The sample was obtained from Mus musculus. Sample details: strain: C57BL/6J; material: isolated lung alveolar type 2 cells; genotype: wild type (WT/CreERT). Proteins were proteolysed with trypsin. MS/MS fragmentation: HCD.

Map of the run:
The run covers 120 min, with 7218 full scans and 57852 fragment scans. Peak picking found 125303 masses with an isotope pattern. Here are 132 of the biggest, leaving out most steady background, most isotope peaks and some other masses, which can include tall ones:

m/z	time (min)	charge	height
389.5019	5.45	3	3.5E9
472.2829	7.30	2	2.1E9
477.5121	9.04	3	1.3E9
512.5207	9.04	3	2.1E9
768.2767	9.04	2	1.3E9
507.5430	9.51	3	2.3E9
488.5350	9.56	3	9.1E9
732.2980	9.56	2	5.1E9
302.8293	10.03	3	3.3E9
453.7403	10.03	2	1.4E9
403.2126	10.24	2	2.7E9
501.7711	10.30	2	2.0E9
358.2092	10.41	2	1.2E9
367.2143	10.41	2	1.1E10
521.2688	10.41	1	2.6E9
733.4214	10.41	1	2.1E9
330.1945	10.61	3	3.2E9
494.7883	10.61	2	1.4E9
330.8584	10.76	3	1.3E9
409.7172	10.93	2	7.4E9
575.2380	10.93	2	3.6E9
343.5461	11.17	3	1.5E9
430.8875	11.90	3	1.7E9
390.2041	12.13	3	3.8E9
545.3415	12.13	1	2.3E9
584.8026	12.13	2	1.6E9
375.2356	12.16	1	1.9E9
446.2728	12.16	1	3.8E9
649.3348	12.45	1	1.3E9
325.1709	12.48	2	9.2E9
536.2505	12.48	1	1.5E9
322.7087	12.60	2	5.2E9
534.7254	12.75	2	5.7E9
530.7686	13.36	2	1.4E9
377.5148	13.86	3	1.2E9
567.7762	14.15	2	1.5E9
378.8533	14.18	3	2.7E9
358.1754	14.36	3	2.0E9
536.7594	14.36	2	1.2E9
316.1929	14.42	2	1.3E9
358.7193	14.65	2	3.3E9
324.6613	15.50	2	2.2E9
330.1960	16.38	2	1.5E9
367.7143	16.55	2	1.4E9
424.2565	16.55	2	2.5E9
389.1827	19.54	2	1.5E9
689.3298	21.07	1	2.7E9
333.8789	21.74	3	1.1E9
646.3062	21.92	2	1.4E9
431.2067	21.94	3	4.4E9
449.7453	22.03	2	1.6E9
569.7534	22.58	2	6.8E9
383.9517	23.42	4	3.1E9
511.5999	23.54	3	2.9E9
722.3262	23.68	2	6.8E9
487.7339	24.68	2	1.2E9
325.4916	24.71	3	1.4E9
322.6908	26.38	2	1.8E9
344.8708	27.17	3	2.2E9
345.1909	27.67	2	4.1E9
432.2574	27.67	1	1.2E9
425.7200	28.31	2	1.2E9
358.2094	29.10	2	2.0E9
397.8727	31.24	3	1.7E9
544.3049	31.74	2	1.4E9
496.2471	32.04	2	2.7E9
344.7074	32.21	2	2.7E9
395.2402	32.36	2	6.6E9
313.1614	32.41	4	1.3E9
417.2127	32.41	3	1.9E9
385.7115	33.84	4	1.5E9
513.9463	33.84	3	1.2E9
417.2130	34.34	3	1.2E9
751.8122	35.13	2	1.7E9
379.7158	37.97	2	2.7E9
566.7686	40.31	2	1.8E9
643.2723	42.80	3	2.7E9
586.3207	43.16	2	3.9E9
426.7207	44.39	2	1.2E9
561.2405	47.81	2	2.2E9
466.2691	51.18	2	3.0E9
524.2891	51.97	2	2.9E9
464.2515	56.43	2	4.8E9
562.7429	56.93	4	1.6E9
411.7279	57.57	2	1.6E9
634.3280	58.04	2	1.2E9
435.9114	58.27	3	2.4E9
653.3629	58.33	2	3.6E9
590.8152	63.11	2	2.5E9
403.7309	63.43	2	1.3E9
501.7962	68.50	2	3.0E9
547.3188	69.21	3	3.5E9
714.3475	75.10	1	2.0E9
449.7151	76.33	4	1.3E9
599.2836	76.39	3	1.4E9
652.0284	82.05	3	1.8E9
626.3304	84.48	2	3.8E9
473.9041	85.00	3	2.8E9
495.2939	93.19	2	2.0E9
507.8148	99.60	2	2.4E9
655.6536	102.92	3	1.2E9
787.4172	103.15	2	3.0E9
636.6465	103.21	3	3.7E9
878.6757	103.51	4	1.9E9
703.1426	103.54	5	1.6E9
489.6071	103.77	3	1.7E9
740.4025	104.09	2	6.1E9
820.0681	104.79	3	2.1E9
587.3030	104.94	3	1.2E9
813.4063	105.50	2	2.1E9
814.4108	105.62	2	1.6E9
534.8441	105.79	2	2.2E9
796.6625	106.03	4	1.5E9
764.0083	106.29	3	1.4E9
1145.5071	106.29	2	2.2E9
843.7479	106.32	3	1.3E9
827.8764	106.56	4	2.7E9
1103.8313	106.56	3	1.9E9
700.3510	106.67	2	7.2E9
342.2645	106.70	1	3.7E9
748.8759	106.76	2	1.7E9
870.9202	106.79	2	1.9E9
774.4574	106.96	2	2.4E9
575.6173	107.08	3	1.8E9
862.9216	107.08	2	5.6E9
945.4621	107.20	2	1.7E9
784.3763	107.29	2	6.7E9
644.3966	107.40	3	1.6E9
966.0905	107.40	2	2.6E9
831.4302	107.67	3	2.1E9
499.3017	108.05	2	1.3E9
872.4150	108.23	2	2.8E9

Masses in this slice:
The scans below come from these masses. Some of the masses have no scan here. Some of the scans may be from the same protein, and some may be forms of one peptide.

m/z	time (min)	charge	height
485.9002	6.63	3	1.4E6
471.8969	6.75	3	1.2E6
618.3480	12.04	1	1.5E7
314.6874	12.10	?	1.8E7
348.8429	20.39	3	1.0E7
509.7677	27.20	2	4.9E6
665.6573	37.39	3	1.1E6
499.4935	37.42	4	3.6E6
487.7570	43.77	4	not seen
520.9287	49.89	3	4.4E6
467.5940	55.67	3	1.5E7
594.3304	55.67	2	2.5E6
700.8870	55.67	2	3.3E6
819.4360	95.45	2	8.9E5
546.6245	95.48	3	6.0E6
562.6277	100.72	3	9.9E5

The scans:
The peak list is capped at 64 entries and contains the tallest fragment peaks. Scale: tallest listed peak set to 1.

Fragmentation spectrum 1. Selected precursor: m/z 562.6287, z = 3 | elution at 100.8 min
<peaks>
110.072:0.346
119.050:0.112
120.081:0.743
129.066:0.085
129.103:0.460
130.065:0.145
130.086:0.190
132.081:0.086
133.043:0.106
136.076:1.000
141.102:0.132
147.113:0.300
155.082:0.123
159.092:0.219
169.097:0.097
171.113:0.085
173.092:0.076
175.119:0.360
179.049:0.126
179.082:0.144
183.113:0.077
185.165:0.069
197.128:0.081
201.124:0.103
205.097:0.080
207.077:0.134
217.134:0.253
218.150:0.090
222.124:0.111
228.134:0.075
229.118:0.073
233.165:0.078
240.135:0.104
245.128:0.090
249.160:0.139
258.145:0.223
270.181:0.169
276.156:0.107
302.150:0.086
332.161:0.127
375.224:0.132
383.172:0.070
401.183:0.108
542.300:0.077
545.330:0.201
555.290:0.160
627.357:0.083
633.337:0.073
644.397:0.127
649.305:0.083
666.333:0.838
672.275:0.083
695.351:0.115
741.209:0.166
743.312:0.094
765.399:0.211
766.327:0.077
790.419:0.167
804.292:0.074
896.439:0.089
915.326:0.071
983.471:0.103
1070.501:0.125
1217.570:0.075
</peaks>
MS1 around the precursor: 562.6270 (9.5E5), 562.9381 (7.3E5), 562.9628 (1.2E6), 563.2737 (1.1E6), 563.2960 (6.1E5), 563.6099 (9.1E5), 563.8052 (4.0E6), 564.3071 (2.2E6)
Rank 1: YGEGHQAWIVGIVEK (confident, 99%)
Source protein: Selenide, water dikinase 2 (Sephs2, P97364)
Annotation:
- y(1)+, 147.113
- y(2)+, 276.156
- y(3)+, 375.224
- y(5)+, 545.330
- y(6)+, 644.397
- b(6)+, 672.275
- b(7)+, 743.312
- y(1)-H2O+, 129.103
- y(1)-NH3+, 130.086
- y(2)-H2O+, 258.145
- internal IVG, 270.181
- immonium H, 110.072
- immonium Y, 136.076
- immonium W, 159.092

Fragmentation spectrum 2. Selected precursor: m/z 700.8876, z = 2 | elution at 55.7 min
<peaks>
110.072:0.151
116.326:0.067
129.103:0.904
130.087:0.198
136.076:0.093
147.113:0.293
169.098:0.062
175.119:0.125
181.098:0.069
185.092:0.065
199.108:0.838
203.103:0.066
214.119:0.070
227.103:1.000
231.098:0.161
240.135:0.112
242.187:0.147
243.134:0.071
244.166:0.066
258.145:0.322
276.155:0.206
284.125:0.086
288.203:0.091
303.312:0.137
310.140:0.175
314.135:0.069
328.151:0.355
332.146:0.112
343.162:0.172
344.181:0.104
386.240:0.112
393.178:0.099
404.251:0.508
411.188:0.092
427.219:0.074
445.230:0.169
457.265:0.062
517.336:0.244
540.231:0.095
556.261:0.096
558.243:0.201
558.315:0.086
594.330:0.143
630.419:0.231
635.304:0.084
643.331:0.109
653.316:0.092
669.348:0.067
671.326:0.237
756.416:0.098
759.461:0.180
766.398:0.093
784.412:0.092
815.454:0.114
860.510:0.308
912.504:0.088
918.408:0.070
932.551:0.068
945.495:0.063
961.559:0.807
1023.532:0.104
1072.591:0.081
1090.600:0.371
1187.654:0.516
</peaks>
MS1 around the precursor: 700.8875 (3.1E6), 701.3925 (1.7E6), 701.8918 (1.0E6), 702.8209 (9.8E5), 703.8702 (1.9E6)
Rank 1: GGVPETTELLKEK (confident, 99%)
Source protein: Aldehyde dehydrogenase, dimeric NADP-preferring (Aldh3a1, P47739)
Annotation:
- y(1)+, 147.113
- y(2)+, 276.155
- y(3)+, 404.251
- y(4)+, 517.336
- y(5)+, 630.419
- y(6)+, 759.461
- y(7)+, 860.510
- y(8)+, 961.559
- y(9)+, 1090.600
- y(10)+, 1187.654
- y(10)++, 594.330
- b(3)+, 214.119
- y(1)-H2O+, 129.103
- y(1)-NH3+, 130.087
- y(2)-H2O+, 258.145
- y(3)-H2O+, 386.240
- y(9)-H2O+, 1072.591
- internal PET-H2O, 310.140
- internal ETT-H2O, 314.135
- internal PET, 328.151
- internal ETT, 332.146
- internal TEL, 344.181
- internal VPET, 427.219
- internal TTEL, 445.230
- internal TELL, 457.265
- internal PETTE, 558.243
- internal PETTEL, 671.326

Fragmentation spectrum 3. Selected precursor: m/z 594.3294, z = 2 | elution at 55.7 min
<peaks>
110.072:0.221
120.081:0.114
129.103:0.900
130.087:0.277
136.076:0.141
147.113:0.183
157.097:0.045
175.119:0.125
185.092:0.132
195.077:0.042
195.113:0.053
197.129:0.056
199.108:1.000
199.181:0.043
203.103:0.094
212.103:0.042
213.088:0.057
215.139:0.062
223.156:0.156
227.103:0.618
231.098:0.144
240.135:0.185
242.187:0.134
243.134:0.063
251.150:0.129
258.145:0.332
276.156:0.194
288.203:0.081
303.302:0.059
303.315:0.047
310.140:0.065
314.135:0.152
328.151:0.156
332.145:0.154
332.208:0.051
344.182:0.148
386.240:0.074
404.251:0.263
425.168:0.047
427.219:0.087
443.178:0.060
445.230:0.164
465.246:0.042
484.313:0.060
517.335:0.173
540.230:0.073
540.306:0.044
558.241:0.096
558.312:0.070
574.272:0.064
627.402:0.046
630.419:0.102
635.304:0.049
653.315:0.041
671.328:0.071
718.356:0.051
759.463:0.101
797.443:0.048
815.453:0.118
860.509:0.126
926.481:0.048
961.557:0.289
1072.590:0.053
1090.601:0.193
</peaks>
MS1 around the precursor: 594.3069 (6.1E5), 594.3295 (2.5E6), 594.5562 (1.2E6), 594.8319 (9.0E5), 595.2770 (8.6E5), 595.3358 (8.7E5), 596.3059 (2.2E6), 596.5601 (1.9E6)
Relative to scan 2, this peptide measures about 213.12 Da lighter. The two peak together, so the shorter may have broken off the longer in the ion source. The peaks in common include scan 2's y(2)+, y(3)+, y(4)+, y(5)+, y(6)+, y(7)+, y(8)+ and y(9)+.
Rank 1: PETTELLKEK (confident, 99%)
Source protein: Aldehyde dehydrogenase, dimeric NADP-preferring (Aldh3a1, P47739)
Annotation:
- y(1)+, 147.113
- y(2)+, 276.156
- y(3)+, 404.251
- y(4)+, 517.335
- y(5)+, 630.419
- y(6)+, 759.463
- y(7)+, 860.509
- y(8)+, 961.557
- y(9)+, 1090.601
- b(2)+, 227.103
- b(3)+, 328.151
- b(5)+, 558.241
- b(6)+, 671.328
- y(1)-H2O+, 129.103
- y(1)-NH3+, 130.087
- y(2)-H2O+, 258.145
- y(3)-H2O+, 386.240
- y(9)-H2O+, 1072.590
- b(3)-H2O+, 310.140
- b(5)-H2O+, 540.230
- b(6)-H2O+, 653.315
- a(2)+, 199.108
- internal TT-H2O, 185.092
- internal TT, 203.103
- internal ET-H2O, 213.088
- internal EL-CO, 215.139
- internal ET, 231.098
- internal LK, 242.187
- internal EL, 243.134
- internal ETT-H2O, 314.135
- internal ETT, 332.145
- internal TEL, 344.182
- internal TTEL, 445.230
- internal ELLK, 484.313

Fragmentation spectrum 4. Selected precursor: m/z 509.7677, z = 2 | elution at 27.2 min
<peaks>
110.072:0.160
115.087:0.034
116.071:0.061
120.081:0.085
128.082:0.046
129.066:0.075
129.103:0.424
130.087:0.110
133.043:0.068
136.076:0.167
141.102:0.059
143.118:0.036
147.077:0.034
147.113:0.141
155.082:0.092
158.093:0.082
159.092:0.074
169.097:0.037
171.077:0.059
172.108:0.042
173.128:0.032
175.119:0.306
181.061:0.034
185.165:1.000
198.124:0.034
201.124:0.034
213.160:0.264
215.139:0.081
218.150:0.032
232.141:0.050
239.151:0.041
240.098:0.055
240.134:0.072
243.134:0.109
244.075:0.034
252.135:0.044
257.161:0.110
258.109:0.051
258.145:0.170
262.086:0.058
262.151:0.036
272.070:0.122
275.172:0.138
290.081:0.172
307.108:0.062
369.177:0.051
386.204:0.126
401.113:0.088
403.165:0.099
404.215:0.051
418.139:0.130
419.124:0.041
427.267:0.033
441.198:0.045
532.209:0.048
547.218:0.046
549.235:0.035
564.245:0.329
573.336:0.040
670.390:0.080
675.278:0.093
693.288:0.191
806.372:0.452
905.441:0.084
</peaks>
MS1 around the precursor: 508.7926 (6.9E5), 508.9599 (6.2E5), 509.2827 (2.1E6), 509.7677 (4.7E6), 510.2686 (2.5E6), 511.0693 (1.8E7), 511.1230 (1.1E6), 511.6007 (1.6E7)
Rank 1: LVIEC(+57.02)EQK (confident, 99%)
Source protein: GA-binding protein alpha chain (Gabpa, Q00422)
Annotation:
- y(1)+, 147.113
- y(2)+, 275.172
- y(3)+, 404.215
- y(4)+, 564.245
- y(5)+, 693.288
- y(6)+, 806.372
- y(7)+, 905.441
- b(2)+, 213.160
- y(1)-H2O+, 129.103
- y(1)-NH3+, 130.087
- y(2)-H2O+, 257.161
- y(2)-NH3+, 258.145
- y(3)-H2O+, 386.204
- y(4)-NH3+, 547.218
- y(5)-H2O+, 675.278
- a(2)+, 185.165
- internal IE-CO, 215.139
- internal EQ-H2O, 240.098
- internal IE, 243.134
- internal EQ, 258.109
- internal EC(+57.02)-CO, 262.086
- internal EC(+57.02)-H2O, 272.070
- internal EC(+57.02), 290.081
- internal EC(+57.02)E-H2O, 401.113
- internal IEC(+57.02), 403.165
- internal C(+57.02)EQ, 418.139
- internal EC(+57.02)E, 419.124
- internal IEC(+57.02)E, 532.209
- immonium C(cam), 133.043

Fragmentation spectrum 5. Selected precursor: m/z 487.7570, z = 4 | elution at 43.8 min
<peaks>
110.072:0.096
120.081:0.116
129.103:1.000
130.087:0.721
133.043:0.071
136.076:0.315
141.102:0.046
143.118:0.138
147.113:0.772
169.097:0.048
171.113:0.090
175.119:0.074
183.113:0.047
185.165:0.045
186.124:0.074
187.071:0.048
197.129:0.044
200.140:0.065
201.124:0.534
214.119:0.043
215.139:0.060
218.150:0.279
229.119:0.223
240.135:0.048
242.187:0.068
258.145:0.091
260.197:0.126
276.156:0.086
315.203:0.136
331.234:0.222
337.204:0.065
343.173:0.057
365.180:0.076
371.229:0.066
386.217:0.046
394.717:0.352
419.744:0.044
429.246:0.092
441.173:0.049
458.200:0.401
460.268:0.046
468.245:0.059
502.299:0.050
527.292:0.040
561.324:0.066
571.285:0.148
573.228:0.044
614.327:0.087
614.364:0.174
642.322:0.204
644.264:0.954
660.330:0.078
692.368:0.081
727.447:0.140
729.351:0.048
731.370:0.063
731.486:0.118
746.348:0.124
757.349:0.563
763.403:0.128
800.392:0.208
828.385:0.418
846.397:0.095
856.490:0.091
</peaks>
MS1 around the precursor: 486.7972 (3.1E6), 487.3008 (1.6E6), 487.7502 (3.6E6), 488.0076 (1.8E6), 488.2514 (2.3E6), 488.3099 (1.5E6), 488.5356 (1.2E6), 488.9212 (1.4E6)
Rank 1: KLENC(+57.02)NYAVELGKNPAK (confident, 99%)
Source protein: Plastin-3 (Pls3, Q99K51)
Annotation:
- y(1)+, 147.113
- y(2)+, 218.150
- y(3)+, 315.203
- y(4)+, 429.246
- y(6)+, 614.364
- y(7)+, 727.447
- y(8)+, 856.490
- b(2)+, 242.187
- b(3)+, 371.229
- y(1)-H2O+, 129.103
- y(1)-NH3+, 130.087
- y(2)-H2O+, 200.140
- y(2)-NH3+, 201.124
- y(8)-H2O++, 419.744
- b(4)-NH3+, 468.245
- immonium C(cam), 133.043
- immonium Y, 136.076

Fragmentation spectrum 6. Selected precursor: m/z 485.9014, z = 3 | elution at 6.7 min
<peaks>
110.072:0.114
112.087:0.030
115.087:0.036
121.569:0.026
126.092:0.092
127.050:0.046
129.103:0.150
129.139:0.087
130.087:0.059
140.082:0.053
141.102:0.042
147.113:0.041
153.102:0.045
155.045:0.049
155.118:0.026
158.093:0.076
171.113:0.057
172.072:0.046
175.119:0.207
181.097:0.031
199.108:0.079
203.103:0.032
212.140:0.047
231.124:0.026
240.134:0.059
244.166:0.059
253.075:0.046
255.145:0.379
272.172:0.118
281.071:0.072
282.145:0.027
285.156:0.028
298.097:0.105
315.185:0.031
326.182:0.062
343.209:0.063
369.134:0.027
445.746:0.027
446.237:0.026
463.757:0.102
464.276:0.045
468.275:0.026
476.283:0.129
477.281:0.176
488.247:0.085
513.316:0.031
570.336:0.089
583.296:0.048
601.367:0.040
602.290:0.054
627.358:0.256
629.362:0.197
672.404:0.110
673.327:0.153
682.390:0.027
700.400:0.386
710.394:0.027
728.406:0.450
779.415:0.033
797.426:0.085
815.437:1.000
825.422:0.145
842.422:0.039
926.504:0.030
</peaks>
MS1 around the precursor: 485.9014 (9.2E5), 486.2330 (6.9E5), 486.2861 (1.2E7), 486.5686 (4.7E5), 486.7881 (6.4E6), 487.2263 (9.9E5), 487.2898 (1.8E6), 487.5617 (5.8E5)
Rank 1: GNLTEDDKHNNAK (leaning, 80%)
Source protein: Plastin-3 (Pls3, Q99K51), if the peptide is right
Annotation:
- y(1)+, 147.113
- y(4)+, 446.237
- y(5)+, 583.296
- b(2)+, 172.072
- b(3)+, 285.156
- y(1)-H2O+, 129.103
- y(1)-NH3+, 130.087
- b(2)-NH3+, 155.045
- immonium H, 110.072

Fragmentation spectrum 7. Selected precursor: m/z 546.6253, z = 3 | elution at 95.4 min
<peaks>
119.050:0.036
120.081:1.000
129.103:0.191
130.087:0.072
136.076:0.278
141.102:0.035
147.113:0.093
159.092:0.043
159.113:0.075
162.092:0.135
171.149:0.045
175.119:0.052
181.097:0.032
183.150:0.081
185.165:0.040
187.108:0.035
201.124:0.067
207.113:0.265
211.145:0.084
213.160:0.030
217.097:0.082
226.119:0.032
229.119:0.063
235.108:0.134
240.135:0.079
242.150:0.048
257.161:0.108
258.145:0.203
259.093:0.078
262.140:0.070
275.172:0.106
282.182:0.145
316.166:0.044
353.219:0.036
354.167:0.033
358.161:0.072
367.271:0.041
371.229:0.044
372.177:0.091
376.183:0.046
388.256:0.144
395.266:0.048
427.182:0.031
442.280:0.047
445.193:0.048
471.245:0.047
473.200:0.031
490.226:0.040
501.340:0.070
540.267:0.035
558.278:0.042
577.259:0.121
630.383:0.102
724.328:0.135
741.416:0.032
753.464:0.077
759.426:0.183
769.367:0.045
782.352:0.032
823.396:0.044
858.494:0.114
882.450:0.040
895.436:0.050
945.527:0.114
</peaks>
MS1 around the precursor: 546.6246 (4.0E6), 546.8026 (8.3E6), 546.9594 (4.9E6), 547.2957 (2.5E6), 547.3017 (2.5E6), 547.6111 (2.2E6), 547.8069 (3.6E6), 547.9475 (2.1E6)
Rank 1: EKPLALYVFSNNDK (fairly confident, 95%)
Source protein: Aldehyde dehydrogenase, dimeric NADP-preferring (Aldh3a1, P47739)
Annotation:
- y(1)+, 147.113
- y(2)+, 262.140
- y(3)+, 376.183
- y(4)+, 490.226
- y(5)+, 577.259
- y(6)+, 724.328
- y(7)+, 823.396
- b(2)+, 258.145
- y(1)-H2O+, 129.103
- y(1)-NH3+, 130.087
- y(4)-NH3+, 473.200
- b(2)-H2O+, 240.135
- internal PLA, 282.182
- internal PLAL, 395.266
- immonium F, 120.081
- immonium Y, 136.076
Likely co-fragmented peptide: FSVEEIIQK (2+), giving b(2)+ 235.108, y(2)+ 275.172, y(3)+ 388.256, y(4)+ 501.340, y(5)+ 630.383, y(6)+ 759.426, y(7)+ 858.494, y(8)+ 945.527

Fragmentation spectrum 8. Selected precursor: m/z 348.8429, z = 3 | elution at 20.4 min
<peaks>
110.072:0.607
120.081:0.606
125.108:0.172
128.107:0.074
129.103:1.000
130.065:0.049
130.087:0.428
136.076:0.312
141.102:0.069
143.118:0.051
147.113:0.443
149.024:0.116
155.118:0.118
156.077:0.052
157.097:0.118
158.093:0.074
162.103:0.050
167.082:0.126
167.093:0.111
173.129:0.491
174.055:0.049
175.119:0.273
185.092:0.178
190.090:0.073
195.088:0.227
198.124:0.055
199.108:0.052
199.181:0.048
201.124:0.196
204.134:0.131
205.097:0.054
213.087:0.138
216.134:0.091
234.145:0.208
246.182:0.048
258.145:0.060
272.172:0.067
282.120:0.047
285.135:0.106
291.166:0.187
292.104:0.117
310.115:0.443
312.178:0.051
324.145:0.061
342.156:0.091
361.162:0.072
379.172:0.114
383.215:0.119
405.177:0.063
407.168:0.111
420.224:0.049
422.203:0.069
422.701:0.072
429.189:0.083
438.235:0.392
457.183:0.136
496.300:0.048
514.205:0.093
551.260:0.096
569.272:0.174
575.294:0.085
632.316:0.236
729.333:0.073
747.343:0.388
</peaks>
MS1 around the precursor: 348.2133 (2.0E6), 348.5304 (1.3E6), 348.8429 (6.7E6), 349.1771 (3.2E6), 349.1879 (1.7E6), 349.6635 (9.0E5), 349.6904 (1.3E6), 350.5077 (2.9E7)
Rank 1: LSPDGHFGSK (confident, 99%)
Source protein: Nuclear protein localization protein 4 homolog (Nploc4, P60670)
Annotation:
- y(1)+, 147.113
- y(2)+, 234.145
- y(3)+, 291.166
- y(4)+, 438.235
- y(5)+, 575.294
- y(6)+, 632.316
- y(7)+, 747.343
- y(8)++, 422.701
- b(2)+, 201.124
- y(1)-H2O+, 129.103
- y(1)-NH3+, 130.087
- y(2)-H2O+, 216.134
- y(4)-H2O+, 420.224
- y(7)-H2O+, 729.333
- a(2)+, 173.129
- internal SP-CO, 157.097
- internal SP-H2O, 167.082
- internal GH-CO, 167.093
- internal SP, 185.092
- internal GH, 195.088
- internal FG, 205.097
- internal PD, 213.087
- internal HF, 285.135
- internal DGH, 310.115
- internal GHF, 342.156
- internal PDGH, 407.168
- internal HFGS, 429.189
- internal DGHF, 457.183
- immonium H, 110.072
- immonium F, 120.081

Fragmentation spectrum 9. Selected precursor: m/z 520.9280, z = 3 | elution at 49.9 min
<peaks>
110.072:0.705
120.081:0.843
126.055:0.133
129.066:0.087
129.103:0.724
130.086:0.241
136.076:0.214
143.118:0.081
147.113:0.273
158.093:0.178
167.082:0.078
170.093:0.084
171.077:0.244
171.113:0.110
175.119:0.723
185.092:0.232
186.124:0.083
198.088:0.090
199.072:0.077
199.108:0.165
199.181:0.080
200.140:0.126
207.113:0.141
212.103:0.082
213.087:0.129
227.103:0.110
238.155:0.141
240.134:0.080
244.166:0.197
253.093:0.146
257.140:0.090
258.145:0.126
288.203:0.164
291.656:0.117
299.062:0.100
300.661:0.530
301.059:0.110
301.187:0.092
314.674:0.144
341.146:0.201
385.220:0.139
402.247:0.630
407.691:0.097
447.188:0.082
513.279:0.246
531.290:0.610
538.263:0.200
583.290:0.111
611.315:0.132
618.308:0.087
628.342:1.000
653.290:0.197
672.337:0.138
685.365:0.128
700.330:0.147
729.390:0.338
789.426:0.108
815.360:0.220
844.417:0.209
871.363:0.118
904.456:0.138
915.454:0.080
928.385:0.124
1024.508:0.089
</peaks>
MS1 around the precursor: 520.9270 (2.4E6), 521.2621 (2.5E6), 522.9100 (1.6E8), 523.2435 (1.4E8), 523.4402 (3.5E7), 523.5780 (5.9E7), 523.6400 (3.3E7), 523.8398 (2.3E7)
Rank 1: QSFTT(-18.01)VADTPENLR (leaning, 80%) or QSFT(-18.01)TVADTPENLR (doubtful, 10%)
Source protein: LIM zinc-binding domain-containing Nebulette (Nebl, Q9DC07)
Annotation (best match):
- y(1)+, 175.119
- y(2)+, 288.203
- y(3)+, 402.247
- y(4)+, 531.290
- y(5)+, 628.342
- y(5)++, 314.674
- y(6)+, 729.390
- y(7)+, 844.417
- y(8)+, 915.454
- y(1)-NH3+, 158.093
- y(3)-NH3+, 385.220
- y(4)-H2O+, 513.279
- y(4)-H2O++, 257.140
- y(5)-NH3+, 611.315
- b(2)-H2O+, 198.088
- b(2)-NH3+, 199.072
- b(4)-NH3+, 447.188
- b(7)-NH3+, 700.330
- b(8)-NH3+, 815.360
- internal VA-CO, 143.118
- internal TT(-18.01)-H2O, 167.082
- internal VA, 171.113
- internal TT(-18.01), 185.092
- internal TP, 199.108
- internal PE, 227.103
- internal PEN, 341.146
- immonium F, 120.081

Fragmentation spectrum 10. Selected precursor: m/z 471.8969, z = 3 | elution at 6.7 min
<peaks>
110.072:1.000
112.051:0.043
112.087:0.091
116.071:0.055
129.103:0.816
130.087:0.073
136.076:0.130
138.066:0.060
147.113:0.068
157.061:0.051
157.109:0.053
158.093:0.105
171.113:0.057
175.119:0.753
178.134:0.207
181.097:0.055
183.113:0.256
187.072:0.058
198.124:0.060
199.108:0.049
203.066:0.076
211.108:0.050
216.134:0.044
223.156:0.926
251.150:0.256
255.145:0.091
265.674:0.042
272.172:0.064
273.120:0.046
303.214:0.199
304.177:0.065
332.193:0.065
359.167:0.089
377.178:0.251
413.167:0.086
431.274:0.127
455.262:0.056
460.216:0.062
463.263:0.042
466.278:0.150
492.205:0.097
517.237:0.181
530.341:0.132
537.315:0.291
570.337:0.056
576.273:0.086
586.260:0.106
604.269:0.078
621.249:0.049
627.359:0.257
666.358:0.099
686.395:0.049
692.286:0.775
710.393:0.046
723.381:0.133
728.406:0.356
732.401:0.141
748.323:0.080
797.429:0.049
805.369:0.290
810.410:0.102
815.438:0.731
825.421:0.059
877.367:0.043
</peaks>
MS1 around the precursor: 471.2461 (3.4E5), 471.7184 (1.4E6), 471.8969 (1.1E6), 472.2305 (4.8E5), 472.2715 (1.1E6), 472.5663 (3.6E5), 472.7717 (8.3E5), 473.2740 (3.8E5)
Rank 1: RSDTGSSGEAYKR (confident, 99%)
Source protein: Presenilin-associated rhomboid-like protein, mitochondrial (Parl, A0A338P6U4)
Annotation:
- y(1)+, 175.119
- y(2)+, 303.214
- y(3)+, 466.278
- y(4)+, 537.315
- y(5)+, 666.358
- y(6)+, 723.381
- y(7)+, 810.410
- b(3)+, 359.167
- b(4)+, 460.216
- b(5)+, 517.237
- b(6)+, 604.269
- b(8)+, 748.323
- b(9)+, 877.367
- y(1)-H2O+, 157.109
- y(1)-NH3+, 158.093
- b(6)-H2O+, 586.260
- a(6)+, 576.273
- immonium R-NH3, 112.087
- immonium Y, 136.076
Likely co-fragmented peptide: HIAEDSDR (2+), giving b(2)+ 251.150, y(3)+ 377.178, y(4)+ 492.205, y(5)+ 621.249, y(6)+ 692.286, y(7)+ 805.369

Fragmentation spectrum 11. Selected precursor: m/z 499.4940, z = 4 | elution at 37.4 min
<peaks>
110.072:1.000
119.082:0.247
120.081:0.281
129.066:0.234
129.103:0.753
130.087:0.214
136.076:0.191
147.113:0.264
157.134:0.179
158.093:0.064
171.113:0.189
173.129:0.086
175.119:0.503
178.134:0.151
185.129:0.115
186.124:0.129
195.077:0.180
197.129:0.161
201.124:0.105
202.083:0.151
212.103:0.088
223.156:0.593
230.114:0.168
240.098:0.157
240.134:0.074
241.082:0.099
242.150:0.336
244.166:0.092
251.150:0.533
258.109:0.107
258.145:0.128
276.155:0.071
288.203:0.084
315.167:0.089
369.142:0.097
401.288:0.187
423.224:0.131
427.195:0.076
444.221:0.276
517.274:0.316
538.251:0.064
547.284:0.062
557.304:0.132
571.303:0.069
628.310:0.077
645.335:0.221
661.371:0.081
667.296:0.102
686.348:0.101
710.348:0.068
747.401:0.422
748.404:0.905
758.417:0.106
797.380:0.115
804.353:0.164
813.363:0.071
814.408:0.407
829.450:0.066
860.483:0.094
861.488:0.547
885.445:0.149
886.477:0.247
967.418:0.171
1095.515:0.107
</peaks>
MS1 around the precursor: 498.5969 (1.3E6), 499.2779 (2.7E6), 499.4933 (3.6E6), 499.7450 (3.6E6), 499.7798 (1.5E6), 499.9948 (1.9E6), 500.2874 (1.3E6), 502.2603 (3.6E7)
Rank 1: TQEQISNVKYHEDFEK (confident, 99%)
Source protein: LIM zinc-binding domain-containing Nebulette (Nebl, Q9DC07)
Annotation:
- y(1)+, 147.113
- y(2)+, 276.155
- y(3)+, 423.224
- y(4)+, 538.251
- y(5)+, 667.296
- y(6)+, 804.353
- y(7)+, 967.418
- y(8)+, 1095.515
- b(2)+, 230.114
- y(1)-H2O+, 129.103
- y(1)-NH3+, 130.087
- y(2)-H2O+, 258.145
- b(2)-H2O+, 212.103
- internal ISN, 315.167
- immonium H, 110.072
- immonium F, 120.081
- immonium Y, 136.076
Likely co-fragmented peptide: HLSSGDLLR (2+), giving y(1)+ 175.119, b(2)+ 251.150, y(2)+ 288.203, y(3)+ 401.288, b(7)+ 710.348, y(7)+ 747.401, y(8)+ 860.483

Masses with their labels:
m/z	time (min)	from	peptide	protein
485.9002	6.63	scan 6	GNLTEDDKHNNAK (uncertain)	Pls3, if the peptide is right
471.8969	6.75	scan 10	RSDTGSSGEAYKR	Parl
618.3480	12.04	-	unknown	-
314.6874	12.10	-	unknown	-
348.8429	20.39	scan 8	LSPDGHFGSK	Nploc4
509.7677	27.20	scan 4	LVIEC(+57.02)EQK	Gabpa
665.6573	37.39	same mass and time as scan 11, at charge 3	TQEQISNVKYHEDFEK	Nebl
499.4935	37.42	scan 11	TQEQISNVKYHEDFEK	Nebl
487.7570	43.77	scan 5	KLENC(+57.02)NYAVELGKNPAK	Pls3
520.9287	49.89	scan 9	QSFTT(-18.01)VADTPENLR (site uncertain)	Nebl
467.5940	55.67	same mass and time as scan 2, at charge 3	GGVPETTELLKEK	Aldh3a1
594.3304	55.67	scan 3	PETTELLKEK	Aldh3a1
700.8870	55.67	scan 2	GGVPETTELLKEK	Aldh3a1
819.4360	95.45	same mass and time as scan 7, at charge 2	EKPLALYVFSNNDK	Aldh3a1
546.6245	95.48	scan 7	EKPLALYVFSNNDK	Aldh3a1
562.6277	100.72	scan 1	YGEGHQAWIVGIVEK	Sephs2

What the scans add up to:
- Scans 2, 3 and 7: 3 peptides of Aldehyde dehydrogenase, dimeric NADP-preferring (Aldh3a1, P47739). These scans cover residues 168-180 and 359-372 of its 453 residues.
- Scans 9 and 11: 2 peptides of LIM zinc-binding domain-containing Nebulette (Nebl, Q9DC07). These scans cover residues 60-73 and 113-128 of its 270 residues.